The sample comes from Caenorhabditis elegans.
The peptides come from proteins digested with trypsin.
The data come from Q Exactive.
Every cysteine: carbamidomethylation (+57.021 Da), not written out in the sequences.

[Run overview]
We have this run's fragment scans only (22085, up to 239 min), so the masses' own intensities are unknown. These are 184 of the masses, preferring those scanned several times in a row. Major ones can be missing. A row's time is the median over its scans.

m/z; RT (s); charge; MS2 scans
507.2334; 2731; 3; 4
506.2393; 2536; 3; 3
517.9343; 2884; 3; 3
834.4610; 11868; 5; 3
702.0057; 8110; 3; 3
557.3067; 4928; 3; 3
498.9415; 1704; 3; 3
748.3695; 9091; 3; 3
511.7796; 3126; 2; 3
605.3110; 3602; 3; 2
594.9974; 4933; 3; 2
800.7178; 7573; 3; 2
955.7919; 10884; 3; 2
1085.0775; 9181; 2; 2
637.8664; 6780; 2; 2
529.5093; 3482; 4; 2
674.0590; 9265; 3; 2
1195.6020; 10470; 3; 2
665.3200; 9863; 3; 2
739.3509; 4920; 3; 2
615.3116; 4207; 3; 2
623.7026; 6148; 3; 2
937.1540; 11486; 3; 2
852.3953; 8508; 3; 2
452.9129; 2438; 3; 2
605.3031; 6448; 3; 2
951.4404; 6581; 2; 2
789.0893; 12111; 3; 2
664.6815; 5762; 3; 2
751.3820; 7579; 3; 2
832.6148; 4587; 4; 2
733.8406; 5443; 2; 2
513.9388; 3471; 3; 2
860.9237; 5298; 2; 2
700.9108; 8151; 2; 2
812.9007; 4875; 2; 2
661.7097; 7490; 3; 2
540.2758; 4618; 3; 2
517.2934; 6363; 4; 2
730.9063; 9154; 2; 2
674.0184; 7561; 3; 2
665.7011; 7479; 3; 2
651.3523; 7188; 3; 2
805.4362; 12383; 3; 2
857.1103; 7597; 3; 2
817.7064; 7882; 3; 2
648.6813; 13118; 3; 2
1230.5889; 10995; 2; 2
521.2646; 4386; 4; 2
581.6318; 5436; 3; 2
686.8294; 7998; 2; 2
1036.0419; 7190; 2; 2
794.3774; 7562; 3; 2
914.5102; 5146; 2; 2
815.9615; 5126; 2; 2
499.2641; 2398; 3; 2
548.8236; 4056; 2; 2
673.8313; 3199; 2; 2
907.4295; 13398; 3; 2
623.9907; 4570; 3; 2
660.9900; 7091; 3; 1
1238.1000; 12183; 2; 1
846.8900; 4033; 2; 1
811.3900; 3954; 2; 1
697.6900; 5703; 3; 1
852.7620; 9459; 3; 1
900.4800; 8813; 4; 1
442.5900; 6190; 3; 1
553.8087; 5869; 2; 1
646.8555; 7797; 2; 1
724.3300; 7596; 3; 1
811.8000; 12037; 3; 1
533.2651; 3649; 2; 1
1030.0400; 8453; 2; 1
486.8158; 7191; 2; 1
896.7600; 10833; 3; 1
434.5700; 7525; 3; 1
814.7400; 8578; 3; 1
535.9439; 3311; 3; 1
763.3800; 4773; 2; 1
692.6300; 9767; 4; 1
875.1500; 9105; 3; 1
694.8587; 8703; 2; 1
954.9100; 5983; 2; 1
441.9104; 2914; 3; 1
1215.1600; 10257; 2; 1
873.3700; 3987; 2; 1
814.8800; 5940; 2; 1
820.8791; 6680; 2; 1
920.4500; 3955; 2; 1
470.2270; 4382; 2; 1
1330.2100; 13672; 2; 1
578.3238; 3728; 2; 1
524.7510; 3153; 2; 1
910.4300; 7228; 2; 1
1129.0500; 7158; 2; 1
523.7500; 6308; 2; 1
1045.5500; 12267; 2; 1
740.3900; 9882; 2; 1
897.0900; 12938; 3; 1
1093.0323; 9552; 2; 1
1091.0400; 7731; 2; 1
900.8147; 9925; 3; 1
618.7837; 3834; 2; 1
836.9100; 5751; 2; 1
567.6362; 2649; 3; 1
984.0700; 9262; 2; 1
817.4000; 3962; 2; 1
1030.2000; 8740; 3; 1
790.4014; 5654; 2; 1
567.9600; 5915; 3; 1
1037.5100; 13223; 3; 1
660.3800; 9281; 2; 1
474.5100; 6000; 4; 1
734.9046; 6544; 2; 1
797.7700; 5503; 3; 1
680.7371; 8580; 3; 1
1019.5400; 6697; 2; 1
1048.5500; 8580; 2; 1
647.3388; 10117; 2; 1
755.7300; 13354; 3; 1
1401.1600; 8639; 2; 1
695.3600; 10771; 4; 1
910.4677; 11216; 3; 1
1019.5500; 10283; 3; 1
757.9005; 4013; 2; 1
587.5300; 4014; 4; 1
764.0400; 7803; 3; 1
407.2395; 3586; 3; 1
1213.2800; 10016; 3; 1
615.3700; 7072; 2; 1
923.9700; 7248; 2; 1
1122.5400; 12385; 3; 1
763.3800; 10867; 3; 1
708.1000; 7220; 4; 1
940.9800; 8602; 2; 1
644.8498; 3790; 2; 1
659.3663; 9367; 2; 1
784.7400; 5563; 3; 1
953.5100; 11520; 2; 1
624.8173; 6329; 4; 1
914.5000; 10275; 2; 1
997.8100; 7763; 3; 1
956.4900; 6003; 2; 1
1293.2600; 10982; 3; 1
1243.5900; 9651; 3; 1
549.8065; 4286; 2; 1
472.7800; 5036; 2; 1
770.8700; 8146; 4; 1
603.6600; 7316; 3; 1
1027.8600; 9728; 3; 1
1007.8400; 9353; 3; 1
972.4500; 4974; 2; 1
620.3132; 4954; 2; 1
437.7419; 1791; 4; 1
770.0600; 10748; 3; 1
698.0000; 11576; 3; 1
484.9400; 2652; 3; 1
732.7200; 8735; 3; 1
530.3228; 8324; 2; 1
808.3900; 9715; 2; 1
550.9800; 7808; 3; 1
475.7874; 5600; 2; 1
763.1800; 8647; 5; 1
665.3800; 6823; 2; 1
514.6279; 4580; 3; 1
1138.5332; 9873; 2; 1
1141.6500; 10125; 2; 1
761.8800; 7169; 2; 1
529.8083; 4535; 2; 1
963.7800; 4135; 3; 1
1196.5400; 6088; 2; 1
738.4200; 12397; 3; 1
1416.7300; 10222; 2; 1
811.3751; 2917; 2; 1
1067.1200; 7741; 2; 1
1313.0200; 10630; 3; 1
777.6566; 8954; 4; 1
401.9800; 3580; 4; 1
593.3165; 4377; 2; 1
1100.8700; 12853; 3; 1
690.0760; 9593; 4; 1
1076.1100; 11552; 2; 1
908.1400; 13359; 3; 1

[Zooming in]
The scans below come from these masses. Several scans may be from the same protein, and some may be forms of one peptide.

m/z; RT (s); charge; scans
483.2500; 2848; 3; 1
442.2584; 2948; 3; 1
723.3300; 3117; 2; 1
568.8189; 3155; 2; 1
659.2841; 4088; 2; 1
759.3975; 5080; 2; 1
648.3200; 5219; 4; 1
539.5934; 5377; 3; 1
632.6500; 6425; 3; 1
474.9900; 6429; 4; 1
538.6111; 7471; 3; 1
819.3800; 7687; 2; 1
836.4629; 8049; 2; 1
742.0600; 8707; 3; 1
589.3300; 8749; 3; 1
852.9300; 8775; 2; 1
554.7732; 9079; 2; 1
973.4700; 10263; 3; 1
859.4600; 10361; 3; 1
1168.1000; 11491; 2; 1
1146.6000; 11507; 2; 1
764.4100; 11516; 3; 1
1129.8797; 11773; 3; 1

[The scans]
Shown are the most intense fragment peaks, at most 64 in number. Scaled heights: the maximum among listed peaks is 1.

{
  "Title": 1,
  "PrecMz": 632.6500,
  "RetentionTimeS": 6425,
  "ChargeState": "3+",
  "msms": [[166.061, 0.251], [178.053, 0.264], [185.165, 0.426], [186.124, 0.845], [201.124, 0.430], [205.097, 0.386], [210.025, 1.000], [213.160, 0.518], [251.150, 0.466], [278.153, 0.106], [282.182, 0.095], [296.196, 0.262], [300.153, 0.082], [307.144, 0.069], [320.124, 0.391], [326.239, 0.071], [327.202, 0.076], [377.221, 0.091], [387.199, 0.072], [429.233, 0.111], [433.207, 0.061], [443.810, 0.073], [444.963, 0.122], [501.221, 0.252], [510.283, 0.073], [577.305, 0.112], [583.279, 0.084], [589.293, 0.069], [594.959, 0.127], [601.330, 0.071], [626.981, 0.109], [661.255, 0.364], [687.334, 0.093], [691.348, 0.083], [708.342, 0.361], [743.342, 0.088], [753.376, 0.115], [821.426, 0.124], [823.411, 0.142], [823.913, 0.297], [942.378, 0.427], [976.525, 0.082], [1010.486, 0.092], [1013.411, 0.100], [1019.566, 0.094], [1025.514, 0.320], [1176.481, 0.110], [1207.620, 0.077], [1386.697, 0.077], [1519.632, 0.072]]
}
Peak annotations:
251.150: b2
708.342: y6
1025.514: y9
594.959: y15^3
821.426: y7
577.305: y5
626.981: prec-NH3^3
278.153: y2
687.334: b12-NH3^2
377.221: y3
743.342: b6
Peptide matches:
* IHTDFEKGFIMAEVMK: confident
Source protein: Obg-like ATPase 1 (ola-1, P91917)

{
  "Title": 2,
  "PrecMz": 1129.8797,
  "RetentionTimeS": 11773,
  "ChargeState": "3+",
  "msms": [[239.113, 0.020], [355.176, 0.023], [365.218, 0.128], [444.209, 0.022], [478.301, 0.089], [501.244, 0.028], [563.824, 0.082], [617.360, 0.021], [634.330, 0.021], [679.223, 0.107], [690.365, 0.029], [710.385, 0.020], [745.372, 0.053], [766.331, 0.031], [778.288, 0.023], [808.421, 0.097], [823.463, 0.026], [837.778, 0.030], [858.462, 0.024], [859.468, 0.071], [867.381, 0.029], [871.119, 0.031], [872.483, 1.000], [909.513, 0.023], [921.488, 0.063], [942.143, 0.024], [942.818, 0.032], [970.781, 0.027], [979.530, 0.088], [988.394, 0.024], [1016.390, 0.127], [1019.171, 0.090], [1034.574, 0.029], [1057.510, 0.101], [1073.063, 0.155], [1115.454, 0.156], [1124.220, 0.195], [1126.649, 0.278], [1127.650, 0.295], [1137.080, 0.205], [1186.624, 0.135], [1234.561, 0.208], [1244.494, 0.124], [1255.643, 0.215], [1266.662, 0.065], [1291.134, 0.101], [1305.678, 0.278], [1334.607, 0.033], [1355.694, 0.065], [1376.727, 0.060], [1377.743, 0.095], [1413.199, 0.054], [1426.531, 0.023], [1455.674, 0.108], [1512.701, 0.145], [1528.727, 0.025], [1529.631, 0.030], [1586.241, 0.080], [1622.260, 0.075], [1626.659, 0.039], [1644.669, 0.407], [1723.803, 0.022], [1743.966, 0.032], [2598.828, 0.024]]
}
Peak annotations:
872.483: y15^2
1644.669: b15
1305.678: y23^2
1137.080: y20^2
1124.220: prec-NH3^3
1115.454: b10
1186.624: y21^2
365.218: y3
1016.390: b9
1244.494: b11
1455.674: b26^2
679.223: b6
808.421: y7
478.301: y4
979.530: y17^2
921.488: y8
1626.659: b15-H2O
1743.966: y15
1529.631: b14
1034.574: y9
988.394: a9
778.288: b7
444.209: internal ISNE
239.113: internal TH
710.385: internal PVRDLE
Peptide matches:
* AFDDDDVTHVEGEVDPVRDLEIISNELFAK: probable
Source protein: Obg-like ATPase 1 (ola-1, P91917)

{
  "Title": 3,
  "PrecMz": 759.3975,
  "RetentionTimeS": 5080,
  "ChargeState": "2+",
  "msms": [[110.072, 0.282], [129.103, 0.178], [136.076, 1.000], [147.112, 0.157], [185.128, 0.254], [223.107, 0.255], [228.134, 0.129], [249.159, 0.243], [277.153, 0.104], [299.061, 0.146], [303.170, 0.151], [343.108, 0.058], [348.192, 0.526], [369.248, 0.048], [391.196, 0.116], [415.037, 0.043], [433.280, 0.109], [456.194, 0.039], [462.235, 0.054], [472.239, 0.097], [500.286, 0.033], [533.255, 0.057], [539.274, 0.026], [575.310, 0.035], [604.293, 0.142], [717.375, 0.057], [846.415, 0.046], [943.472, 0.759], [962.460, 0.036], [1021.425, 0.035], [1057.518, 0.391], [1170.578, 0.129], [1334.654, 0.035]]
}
Peak annotations:
136.076: Imm-Y
943.472: y8
348.192: b3
1057.518: y9
185.128: b2
249.159: internal YI-CO
129.103: y1-H2O
147.112: y1
604.293: y5
228.134: internal IN
391.196: internal YIN
277.153: internal YI
472.239: y8^2
533.255: y4
717.375: y6
462.235: internal AYIN
846.415: y7
575.310: b5
Peptide matches:
* LAYINPELAQEEK: confident
Source protein: Stress-induced-phosphoprotein 1 (sti-1, O16259)

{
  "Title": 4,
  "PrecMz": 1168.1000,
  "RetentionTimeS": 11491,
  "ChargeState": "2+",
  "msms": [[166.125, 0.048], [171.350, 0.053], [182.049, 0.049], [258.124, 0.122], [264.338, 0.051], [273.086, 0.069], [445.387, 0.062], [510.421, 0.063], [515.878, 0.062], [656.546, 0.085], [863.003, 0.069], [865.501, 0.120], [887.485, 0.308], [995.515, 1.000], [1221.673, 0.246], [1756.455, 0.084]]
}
Peak annotations:
995.515: y9
1221.673: y11
258.124: b2
Peptide matches:
* AWIDTNDAGAVLIPFSGAFELK: possible
Source protein: Obg-like ATPase 1 (ola-1, P91917), if the peptide is right

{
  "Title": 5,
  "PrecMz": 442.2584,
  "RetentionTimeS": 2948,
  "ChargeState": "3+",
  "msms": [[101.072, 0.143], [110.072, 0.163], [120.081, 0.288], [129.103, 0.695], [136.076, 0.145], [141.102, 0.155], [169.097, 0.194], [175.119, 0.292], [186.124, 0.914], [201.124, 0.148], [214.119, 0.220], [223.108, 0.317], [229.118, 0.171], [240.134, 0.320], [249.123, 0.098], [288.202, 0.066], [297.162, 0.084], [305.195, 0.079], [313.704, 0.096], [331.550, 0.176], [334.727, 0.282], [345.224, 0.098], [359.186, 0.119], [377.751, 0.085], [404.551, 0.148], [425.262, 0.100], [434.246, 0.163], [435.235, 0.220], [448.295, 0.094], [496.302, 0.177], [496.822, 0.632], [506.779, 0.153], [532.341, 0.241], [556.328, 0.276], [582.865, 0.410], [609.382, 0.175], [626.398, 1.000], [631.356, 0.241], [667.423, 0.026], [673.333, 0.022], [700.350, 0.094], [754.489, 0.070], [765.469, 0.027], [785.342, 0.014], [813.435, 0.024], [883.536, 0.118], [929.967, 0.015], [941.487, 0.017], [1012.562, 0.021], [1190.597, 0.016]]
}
Peak annotations:
626.398: y6
186.124: a2
175.119: y1
556.328: y10^2
214.119: b2
883.536: y8
345.224: y3
313.704: y6^2
377.751: y7^2
754.489: y7
Peptide matches:
* NVVEEKPALIGR: confident
Source protein: Obg-like ATPase 1 (ola-1, P91917)

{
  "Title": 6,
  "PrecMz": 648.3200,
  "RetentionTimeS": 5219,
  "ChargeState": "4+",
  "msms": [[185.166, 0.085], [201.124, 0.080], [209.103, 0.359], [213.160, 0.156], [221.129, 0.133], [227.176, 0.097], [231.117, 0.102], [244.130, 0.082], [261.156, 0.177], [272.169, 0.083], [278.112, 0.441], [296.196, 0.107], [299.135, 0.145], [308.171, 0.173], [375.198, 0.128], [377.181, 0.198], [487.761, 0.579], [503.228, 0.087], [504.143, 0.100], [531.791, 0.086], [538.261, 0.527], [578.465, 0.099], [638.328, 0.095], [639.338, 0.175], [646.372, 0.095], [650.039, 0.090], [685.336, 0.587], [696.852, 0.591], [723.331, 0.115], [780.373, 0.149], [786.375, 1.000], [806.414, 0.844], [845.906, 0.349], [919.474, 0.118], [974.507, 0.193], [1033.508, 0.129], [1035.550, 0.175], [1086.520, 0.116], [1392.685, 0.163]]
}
Peak annotations:
786.375: y6
696.852: b12^2
685.336: y5
538.261: y4
278.112: internal YN
209.103: b2
845.906: b15^2
261.156: y2
639.338: b11^2
1035.550: b9
308.171: b3
1392.685: b12
780.373: b14-NH3^2
299.135: internal PSN
375.198: y3
723.331: b6
244.130: y2-NH3
Peptide matches:
* AHVHYDKAIELDPSNITFYNNK selected as M+1: likely
* AHVHYDKAIELDPSN[Deamidated]ITFYNNK: unlikely
Source protein: Stress-induced-phosphoprotein 1 (sti-1, O16259)

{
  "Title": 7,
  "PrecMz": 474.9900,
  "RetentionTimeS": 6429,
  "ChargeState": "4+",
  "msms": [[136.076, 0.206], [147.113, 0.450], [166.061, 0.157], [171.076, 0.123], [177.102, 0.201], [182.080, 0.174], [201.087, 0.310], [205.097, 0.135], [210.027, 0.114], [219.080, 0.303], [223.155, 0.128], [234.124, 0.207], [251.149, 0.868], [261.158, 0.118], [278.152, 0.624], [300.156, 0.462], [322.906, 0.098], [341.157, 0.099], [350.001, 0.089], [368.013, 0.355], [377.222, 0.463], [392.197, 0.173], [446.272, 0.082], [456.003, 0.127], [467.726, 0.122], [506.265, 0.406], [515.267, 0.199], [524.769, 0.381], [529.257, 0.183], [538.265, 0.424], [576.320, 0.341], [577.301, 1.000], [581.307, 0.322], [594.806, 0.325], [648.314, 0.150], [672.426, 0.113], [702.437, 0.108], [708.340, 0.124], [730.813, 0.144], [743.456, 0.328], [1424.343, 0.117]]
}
Peak annotations:
577.301: y5
251.149: b2
278.152: y2
377.222: y3
300.156: internal AEV
147.113: y1
538.265: b9^2
506.265: y4
594.806: b10^2
201.087: internal AE
177.102: internal GF-CO
529.257: b9-H2O^2
392.197: internal FIM
205.097: internal GF
223.155: a2
708.340: y6
261.158: internal FI
446.272: internal KGFI
Peptide matches:
* IHTDFEKGFIMAEVMK selected as M+1: confident
Source protein: Obg-like ATPase 1 (ola-1, P91917)

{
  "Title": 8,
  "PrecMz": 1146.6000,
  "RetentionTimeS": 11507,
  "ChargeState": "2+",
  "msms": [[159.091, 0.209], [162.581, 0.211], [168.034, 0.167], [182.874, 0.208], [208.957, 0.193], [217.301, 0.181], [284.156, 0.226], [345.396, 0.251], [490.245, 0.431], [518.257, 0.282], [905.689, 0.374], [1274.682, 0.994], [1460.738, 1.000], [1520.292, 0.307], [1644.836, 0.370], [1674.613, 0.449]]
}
Peak annotations:
1460.738: y13
1274.682: y11
490.245: y4
518.257: internal PSVYA
Peptide matches:
* SLPSVYAIGEPSLLNFLPSMR selected as M+1: possible
Source protein: glucuronosyltransferase (ugt-1, Q17403), if the peptide is right

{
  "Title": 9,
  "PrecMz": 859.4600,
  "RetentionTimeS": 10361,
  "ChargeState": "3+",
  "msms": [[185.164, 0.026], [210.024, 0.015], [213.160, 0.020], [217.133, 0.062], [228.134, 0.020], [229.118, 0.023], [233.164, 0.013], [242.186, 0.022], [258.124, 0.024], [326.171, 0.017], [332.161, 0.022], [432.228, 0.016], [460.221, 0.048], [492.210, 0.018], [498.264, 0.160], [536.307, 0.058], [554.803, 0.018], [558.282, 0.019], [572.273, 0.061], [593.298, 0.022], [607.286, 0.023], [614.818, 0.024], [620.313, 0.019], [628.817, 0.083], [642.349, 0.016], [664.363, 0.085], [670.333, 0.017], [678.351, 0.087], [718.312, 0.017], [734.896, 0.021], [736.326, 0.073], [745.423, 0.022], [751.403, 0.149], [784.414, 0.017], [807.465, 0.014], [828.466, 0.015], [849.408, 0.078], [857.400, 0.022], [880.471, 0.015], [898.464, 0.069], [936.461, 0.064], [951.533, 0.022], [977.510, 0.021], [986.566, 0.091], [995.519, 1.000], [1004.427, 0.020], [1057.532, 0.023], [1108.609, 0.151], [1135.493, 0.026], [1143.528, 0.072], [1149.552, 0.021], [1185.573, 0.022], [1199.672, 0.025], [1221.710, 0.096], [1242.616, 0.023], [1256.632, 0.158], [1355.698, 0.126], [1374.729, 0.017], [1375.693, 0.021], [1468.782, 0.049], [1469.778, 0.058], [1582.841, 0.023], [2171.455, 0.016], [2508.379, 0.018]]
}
Peak annotations:
995.519: y9
498.264: y9^2
1256.632: b12
1108.609: y10
751.403: y7
1355.698: b13
678.351: b13^2
664.363: y6
628.817: b12^2
898.464: y8
536.307: y4
1469.778: b14 M+1
1468.782: b14
460.221: internal PFSGA
185.164: internal VL-CO
258.124: internal AW
607.286: internal PFSGAF
1057.532: b9
229.118: internal ID
242.186: b2
1185.573: b11
593.298: b11^2
332.161: internal PFS
977.510: y9-H2O
734.896: b14^2
213.160: internal VL
228.134: internal GAV
620.313: b12-NH3^2
554.803: y10^2
828.466: b7
880.471: y8-H2O
Peptide matches:
* IKAWIDTNDAGAVLIPFSGAFELK: confident
Source protein: Obg-like ATPase 1 (ola-1, P91917)

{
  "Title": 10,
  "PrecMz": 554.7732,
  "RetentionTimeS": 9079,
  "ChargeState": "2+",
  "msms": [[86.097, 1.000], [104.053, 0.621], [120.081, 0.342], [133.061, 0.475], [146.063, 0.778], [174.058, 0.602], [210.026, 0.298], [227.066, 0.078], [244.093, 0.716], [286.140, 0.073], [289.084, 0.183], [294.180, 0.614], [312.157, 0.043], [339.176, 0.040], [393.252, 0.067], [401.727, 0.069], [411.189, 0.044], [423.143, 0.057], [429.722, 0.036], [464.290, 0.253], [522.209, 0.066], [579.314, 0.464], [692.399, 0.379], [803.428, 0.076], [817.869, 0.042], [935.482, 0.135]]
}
Peak annotations:
86.097: Imm-L/I
146.063: a1
244.093: internal DQ
104.053: Imm-M
294.180: y2
174.058: b1
579.314: y5
692.399: y6
120.081: Imm-F
464.290: y4
289.084: b2
935.482: y8
803.428: y7-NH3
286.140: internal DAV
401.727: y7-H2O^2
393.252: y3
Peptide matches:
* [Acetyl]-MDQIDAVFK: confident
Source protein: Peptidase M20 dimerisation domain-containing protein (CELE_Y71H2AM.11, Q9BL46)

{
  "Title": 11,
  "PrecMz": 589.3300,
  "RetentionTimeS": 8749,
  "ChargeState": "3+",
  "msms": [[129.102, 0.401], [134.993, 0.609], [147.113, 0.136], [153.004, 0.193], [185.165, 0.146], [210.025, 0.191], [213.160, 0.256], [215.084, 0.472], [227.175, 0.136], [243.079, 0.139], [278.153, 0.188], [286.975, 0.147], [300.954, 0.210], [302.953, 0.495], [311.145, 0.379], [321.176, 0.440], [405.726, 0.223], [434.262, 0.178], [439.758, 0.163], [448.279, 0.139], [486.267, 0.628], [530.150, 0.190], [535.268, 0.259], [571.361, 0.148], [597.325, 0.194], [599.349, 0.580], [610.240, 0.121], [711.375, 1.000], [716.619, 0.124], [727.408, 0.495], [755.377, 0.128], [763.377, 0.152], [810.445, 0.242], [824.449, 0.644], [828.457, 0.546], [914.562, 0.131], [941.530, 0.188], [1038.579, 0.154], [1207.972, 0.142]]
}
Peak annotations:
824.449: y7
486.267: b4
599.349: b5
828.457: b7
727.408: b6
321.176: y3
129.102: y1-H2O
810.445: b7-H2O
405.726: b7-H2O^2
597.325: y5
941.530: b8
434.262: y4
1038.579: y9
147.113: y1
227.175: internal LI
Peptide matches:
* RLESIQTLINYLSSK selected as M+1: confident
Source protein: UBX domain-containing protein 3 (ubxn-3, H2L056)

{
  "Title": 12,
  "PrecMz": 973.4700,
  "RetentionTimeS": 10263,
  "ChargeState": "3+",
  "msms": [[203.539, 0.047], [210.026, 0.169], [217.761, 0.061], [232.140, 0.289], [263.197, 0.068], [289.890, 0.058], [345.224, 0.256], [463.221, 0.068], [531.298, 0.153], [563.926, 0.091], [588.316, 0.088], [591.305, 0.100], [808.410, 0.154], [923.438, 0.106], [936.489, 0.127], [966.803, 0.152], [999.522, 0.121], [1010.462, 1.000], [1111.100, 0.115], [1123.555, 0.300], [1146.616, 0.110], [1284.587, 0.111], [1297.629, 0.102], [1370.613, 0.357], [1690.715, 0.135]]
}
Peak annotations:
1010.462: y8
1370.613: y11
1123.555: y9
232.140: y2
345.224: y3
808.410: y6
531.298: y4
923.438: y7
463.221: internal DVTF
Peptide matches:
* GLEDNIDKISDVTFSCISDNYWLGR selected as M+1: probable
* GLEDN[Deamidated]IDKISDVTFSCISDNYWLGR: unlikely
Source protein: Peptidase M20 dimerisation domain-containing protein (CELE_Y71H2AM.11, Q9BL46)

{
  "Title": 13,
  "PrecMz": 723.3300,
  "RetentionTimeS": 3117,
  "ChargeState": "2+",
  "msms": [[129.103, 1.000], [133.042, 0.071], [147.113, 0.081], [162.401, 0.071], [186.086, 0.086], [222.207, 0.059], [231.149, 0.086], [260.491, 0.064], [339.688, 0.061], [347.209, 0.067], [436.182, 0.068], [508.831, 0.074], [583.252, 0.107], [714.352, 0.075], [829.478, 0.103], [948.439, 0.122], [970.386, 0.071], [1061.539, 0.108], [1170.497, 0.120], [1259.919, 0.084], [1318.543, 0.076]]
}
Peak annotations:
129.103: y1-H2O
1170.497: b9
583.252: y4
147.113: y1
133.042: Imm-C(cam)
436.182: y3
347.209: b3
Peptide matches:
* KFAECVQFCEK: confident
Source protein: Stress-induced-phosphoprotein 1 (sti-1, O16259)

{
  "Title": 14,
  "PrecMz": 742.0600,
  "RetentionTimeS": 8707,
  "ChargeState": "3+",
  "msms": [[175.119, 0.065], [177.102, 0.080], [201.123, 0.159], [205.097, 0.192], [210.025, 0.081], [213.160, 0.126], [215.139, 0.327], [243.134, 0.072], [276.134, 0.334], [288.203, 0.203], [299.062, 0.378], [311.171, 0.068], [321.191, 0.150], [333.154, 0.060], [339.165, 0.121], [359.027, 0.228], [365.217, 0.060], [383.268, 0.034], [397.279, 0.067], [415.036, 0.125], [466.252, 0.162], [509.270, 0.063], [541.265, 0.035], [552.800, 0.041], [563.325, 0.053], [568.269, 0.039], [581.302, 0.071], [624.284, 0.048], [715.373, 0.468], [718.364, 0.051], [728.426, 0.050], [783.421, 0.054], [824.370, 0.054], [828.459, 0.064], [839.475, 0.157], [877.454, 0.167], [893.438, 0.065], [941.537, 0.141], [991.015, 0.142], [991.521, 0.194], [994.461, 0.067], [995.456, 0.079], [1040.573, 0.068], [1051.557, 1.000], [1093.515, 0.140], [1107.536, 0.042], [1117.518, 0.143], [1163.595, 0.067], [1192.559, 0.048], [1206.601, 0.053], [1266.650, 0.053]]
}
Peak annotations: none
Peptide matches: not identified

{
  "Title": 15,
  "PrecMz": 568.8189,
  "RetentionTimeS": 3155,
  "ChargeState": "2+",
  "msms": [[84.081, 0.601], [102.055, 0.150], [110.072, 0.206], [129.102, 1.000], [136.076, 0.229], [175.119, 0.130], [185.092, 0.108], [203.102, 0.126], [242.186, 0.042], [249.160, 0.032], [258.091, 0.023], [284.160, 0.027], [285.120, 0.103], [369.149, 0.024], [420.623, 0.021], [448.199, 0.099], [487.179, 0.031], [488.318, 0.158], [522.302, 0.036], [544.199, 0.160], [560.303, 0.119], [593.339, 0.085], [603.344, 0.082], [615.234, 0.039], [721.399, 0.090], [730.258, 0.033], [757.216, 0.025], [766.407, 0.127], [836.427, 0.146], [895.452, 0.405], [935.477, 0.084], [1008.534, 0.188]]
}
Peak annotations:
84.081: Imm-K-NH3
895.452: y7
136.076: Imm-Y
1008.534: y8
488.318: y4
102.055: Imm-E
175.119: y1
766.407: y6
560.303: prec-NH3^2
603.344: y5
242.186: b2
Peptide matches:
* KIEYDTLVR: confident
Source protein: Obg-like ATPase 1 (ola-1, P91917)
Likely also present: YFHINDGEDAGSDHE/3 at m/z 569.23, with y2 285.120, b3 448.199, y4 487.179, y5 544.199, y6 615.234, y7 730.258

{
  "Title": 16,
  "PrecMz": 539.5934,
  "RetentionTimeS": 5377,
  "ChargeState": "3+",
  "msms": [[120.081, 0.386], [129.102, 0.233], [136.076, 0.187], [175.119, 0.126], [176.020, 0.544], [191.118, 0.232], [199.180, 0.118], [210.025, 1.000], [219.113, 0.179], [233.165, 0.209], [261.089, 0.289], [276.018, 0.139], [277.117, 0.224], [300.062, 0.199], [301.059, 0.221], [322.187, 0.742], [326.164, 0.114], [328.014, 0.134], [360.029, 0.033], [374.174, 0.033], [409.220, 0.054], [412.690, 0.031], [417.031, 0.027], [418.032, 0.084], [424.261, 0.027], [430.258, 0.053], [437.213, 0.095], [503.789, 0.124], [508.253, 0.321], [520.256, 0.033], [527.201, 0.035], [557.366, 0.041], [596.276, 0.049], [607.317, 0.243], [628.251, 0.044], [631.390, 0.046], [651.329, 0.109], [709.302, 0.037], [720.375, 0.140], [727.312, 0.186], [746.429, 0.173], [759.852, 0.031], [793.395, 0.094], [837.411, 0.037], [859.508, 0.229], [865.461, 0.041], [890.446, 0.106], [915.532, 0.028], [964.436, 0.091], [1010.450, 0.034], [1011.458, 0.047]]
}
Peak annotations:
322.187: y2
120.081: Imm-F
508.253: y4
607.317: y5
727.312: b8
219.113: y3^2
175.119: y1
890.446: y7
437.213: y3
793.395: y6
596.276: b7
709.302: b8-H2O
1010.450: b10
412.690: b9^2
Peptide matches:
* VTSGHGGMPWVADFR: confident
Source protein: Peptidase M20 dimerisation domain-containing protein (CELE_Y71H2AM.11, Q9BL46)

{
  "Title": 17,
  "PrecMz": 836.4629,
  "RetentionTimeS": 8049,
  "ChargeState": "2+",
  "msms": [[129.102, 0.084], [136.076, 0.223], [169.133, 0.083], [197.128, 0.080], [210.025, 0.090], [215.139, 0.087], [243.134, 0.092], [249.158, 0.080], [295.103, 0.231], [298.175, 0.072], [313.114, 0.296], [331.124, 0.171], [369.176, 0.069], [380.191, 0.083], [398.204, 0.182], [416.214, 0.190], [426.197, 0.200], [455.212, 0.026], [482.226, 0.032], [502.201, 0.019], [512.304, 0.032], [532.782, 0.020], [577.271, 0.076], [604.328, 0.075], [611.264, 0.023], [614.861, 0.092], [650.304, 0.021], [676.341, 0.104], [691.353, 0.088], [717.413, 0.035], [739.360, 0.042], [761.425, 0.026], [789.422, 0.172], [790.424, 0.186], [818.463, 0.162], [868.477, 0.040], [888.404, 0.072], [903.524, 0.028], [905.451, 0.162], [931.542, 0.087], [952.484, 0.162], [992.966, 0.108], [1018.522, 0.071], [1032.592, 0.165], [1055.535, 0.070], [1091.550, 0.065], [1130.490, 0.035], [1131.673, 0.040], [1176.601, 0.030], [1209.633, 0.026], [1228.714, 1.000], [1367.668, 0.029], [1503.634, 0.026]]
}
Peak annotations:
1228.714: y11
313.114: b4-H2O
426.197: b5-H2O
331.124: b4
1032.592: y9
818.463: y7
614.861: y11^2
215.139: internal TL
931.542: y8
129.102: y1-H2O
169.133: internal PV-CO
197.128: internal PV
604.328: y5
298.175: internal SIP
717.413: y6
512.304: internal PVTLT
Peptide matches:
* EGGSIPVTLTIQDLTK: confident
Source protein: Peptidase M20 dimerisation domain-containing protein (CELE_Y71H2AM.11, Q9BL46)

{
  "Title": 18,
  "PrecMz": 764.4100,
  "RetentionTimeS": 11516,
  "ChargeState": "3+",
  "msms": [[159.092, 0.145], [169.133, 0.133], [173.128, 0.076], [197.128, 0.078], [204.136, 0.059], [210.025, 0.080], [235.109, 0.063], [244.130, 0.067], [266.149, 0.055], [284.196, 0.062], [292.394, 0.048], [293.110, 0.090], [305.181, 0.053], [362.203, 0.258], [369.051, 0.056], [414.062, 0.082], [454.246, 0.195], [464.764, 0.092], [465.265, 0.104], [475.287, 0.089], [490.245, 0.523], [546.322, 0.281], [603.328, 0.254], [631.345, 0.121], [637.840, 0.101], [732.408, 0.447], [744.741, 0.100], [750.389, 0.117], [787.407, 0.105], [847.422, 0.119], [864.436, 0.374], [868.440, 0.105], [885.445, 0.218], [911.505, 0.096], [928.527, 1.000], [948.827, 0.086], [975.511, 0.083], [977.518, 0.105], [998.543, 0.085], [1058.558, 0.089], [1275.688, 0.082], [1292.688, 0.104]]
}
Peak annotations:
490.245: y4
864.436: y7
603.328: y5
631.345: internal PSVYAI
847.422: y7-NH3
750.389: y6
977.518: y8
787.407: y14^2
637.840: y11^2
173.128: a2
Peptide matches:
* SLPSVYAIGEPSLLNFLPSMR: probable
Source protein: glucuronosyltransferase (ugt-1, Q17403)

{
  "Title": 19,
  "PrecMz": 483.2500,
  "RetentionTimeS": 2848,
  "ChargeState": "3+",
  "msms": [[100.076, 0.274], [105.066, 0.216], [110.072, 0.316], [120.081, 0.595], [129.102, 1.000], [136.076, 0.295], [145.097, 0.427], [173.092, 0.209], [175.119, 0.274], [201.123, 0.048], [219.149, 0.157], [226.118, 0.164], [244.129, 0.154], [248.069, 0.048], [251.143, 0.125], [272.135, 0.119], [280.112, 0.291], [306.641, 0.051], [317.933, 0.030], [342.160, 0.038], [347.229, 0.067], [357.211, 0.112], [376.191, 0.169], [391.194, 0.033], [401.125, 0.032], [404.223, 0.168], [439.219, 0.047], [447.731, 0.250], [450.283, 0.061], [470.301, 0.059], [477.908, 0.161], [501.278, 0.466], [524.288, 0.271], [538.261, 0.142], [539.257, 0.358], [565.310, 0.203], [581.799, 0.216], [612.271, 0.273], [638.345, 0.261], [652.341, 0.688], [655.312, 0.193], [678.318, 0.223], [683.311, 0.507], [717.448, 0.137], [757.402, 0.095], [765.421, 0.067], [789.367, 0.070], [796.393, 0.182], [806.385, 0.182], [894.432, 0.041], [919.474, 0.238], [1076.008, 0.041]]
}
Peak annotations:
652.341: y5
683.311: b6
539.257: y4
136.076: Imm-Y
175.119: y1
612.271: b5
655.312: a6
796.393: b7
376.191: y3
272.135: b2
765.421: y6
306.641: b5^2
342.160: b6^2
Peptide matches:
* RDPENAILYSNR: confident
Source protein: Stress-induced-phosphoprotein 1 (sti-1, O16259)

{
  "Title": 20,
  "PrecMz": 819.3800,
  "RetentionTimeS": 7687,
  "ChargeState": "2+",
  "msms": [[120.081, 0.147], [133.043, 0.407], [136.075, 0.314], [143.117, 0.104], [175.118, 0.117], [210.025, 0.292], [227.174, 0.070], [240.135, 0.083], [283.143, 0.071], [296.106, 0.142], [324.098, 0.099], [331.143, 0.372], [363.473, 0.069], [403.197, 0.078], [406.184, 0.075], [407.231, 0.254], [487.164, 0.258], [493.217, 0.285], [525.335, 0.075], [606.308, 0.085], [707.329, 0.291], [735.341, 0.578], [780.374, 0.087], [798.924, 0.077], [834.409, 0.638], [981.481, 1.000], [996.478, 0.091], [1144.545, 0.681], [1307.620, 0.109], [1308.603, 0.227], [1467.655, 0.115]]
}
Peak annotations:
981.481: y8
1144.545: y9
834.409: y7
735.341: y6
133.043: Imm-C(cam)
331.143: b3
136.075: Imm-Y
493.217: y4
487.164: internal CYY
120.081: Imm-F
296.106: internal CY-CO
175.118: y1
1467.655: y11
1307.620: y10
143.117: a2
324.098: internal CY
606.308: y5
406.184: y3
Peptide matches:
* GICYYFVEISCAR: confident
Source protein: Peptidase M20 dimerisation domain-containing protein (CELE_Y71H2AM.11, Q9BL46)

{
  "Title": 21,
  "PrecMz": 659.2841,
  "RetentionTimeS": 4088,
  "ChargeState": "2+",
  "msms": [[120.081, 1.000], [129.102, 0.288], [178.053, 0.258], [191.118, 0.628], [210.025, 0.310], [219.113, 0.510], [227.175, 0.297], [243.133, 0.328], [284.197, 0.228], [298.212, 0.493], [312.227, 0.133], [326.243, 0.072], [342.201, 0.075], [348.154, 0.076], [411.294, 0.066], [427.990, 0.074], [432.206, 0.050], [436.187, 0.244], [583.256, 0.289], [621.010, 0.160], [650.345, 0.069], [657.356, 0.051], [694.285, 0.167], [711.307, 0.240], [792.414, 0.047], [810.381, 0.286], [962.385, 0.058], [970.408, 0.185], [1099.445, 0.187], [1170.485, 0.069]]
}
Compared with scan 13, this peptide measures about 128.09 Da lighter. Recurring here: scan 13's y3 and y4. Shifted by that mass: scan 13's b3 to 219.113 (b2 here).
Peak annotations:
120.081: Imm-F
191.118: a2
219.113: b2
583.256: y4
129.102: y1-H2O
810.381: y6
436.187: y3
711.307: y5
1099.445: y8
970.408: y7
694.285: y5-NH3
348.154: b3
1170.485: y9
Peptide matches:
* FAECVQFCEK: confident
Source protein: Stress-induced-phosphoprotein 1 (sti-1, O16259)

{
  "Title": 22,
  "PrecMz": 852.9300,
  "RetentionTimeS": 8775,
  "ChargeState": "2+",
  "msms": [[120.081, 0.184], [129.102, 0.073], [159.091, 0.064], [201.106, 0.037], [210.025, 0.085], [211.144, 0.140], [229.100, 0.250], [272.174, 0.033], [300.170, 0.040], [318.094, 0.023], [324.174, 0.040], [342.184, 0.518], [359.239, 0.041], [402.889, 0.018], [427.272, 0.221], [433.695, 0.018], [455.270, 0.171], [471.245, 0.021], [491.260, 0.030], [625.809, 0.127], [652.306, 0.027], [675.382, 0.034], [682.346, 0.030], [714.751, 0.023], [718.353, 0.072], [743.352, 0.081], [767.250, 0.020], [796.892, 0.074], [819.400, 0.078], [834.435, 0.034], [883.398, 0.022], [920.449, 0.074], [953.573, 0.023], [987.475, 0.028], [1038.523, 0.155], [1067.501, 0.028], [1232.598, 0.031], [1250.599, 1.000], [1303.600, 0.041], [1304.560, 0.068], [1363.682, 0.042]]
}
Peak annotations:
1250.599: y12
342.184: b3
229.100: internal PM
427.272: a4
120.081: Imm-F
455.270: b4
1038.523: y10
211.144: b2
625.809: y12^2
1363.682: y13
359.239: y3
324.174: b3-H2O
201.106: internal PM-CO
834.435: y8
1232.598: y12-H2O
682.346: y13^2
491.260: y9^2
Peptide matches:
* IPMIPDGFSSVSDALR: probable
Source protein: UBX domain-containing protein 3 (ubxn-3, H2L056)

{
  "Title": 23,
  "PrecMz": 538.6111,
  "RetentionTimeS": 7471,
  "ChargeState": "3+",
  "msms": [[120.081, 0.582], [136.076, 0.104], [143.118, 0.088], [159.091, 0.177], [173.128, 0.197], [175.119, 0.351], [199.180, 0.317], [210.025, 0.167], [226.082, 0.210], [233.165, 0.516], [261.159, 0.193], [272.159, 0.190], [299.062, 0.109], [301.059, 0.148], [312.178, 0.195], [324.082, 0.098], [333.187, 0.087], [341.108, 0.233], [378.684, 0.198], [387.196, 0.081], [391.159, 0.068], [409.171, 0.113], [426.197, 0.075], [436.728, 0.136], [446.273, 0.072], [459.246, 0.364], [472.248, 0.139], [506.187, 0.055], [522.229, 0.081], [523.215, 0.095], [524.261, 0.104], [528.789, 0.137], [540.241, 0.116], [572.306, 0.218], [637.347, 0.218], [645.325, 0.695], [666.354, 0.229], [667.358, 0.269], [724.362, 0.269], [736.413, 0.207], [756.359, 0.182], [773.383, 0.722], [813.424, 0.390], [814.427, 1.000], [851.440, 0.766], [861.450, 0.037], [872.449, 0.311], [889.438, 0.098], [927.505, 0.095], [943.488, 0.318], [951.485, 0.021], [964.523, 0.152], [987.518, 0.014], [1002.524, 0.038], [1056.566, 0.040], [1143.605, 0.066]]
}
Peak annotations:
773.383: y5
645.325: y4
120.081: Imm-F
459.246: y3
175.119: y1
943.488: y7
872.449: y6
724.362: b7-H2O
341.108: b3-NH3
572.306: y9^2
226.082: b2-NH3
378.684: y5-NH3^2
312.178: y2
272.159: internal SLA
756.359: y5-NH3
159.091: Imm-W
472.248: y7^2
528.789: y8^2
436.728: y6^2
540.241: b5-H2O
387.196: y5^2
1143.605: y9
1056.566: y8
951.485: b9-H2O
Peptide matches:
* QNDLSLAVQWFHR: confident
Source protein: Stress-induced-phosphoprotein 1 (sti-1, O16259)
Likely also present: FLFGYLGTR/2 at m/z 537.29, with b2 261.159, y3 333.187, y4 446.273, y6 666.354, y7 813.424

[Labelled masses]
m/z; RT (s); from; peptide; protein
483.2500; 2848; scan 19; RDPENAILYSNR; sti-1
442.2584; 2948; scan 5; NVVEEKPALIGR; ola-1
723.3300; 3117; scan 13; KFAECVQFCEK; sti-1
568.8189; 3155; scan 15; KIEYDTLVR; ola-1
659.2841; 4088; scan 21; FAECVQFCEK; sti-1
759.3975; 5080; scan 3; LAYINPELAQEEK; sti-1
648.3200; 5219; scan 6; AHVHYDKAIELDPSNITFYNNK selected as M+1 (uncertain); sti-1
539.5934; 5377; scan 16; VTSGHGGMPWVADFR; Peptidase M20 dimerisation domain-containing protein (Q9BL46)
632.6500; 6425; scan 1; IHTDFEKGFIMAEVMK; ola-1
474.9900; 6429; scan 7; IHTDFEKGFIMAEVMK selected as M+1; ola-1
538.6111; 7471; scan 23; QNDLSLAVQWFHR; sti-1
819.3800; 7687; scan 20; GICYYFVEISCAR; Peptidase M20 dimerisation domain-containing protein (Q9BL46)
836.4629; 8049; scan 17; EGGSIPVTLTIQDLTK; Peptidase M20 dimerisation domain-containing protein (Q9BL46)
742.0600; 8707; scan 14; unknown; -
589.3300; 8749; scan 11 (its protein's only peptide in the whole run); RLESIQTLINYLSSK selected as M+1; ubxn-3 (rests on one peptide)
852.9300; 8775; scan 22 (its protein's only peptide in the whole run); IPMIPDGFSSVSDALR; ubxn-3 (rests on one peptide)
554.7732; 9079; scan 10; [Acetyl]-MDQIDAVFK; Peptidase M20 dimerisation domain-containing protein (Q9BL46)
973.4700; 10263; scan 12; GLEDNIDKISDVTFSCISDNYWLGR selected as M+1; Peptidase M20 dimerisation domain-containing protein (Q9BL46)
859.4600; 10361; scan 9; IKAWIDTNDAGAVLIPFSGAFELK; ola-1
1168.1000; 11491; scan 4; AWIDTNDAGAVLIPFSGAFELK (uncertain); ola-1, if the peptide is right
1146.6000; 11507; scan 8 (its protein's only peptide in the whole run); SLPSVYAIGEPSLLNFLPSMR selected as M+1 (uncertain); ugt-1, if the peptide is right (rests on one peptide)
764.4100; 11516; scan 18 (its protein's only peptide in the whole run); SLPSVYAIGEPSLLNFLPSMR; ugt-1 (rests on one peptide)
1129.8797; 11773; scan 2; AFDDDDVTHVEGEVDPVRDLEIISNELFAK; ola-1

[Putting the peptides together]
- Scans 1, 2, 5, 7, 9 and 15: 5 peptides of Obg-like ATPase 1 (ola-1, P91917). These scans cover residues 6-17, 125-154, 179-187, 244-267 and 331-346 of its 395 residues. Scan 4 may belong here too.
- Scans 3, 6, 13, 19, 21 and 23: 6 peptides of Stress-induced-phosphoprotein 1 (sti-1, O16259). These scans cover residues 24-45, 54-64, 93-105, 132-144 and 169-180 of its 320 residues.
- Scans 10, 12, 16, 17 and 20: 5 peptides of Peptidase M20 dimerisation domain-containing protein (CELE_Y71H2AM.11, Q9BL46). These scans cover residues 1-9, 176-200, 211-223, 375-389 and 413-428 of its 472 residues.
- Scans 11 and 22: 2 peptides of UBX domain-containing protein 3 (ubxn-3, H2L056). These scans cover residues 271-286 and 554-568 of its 613 residues.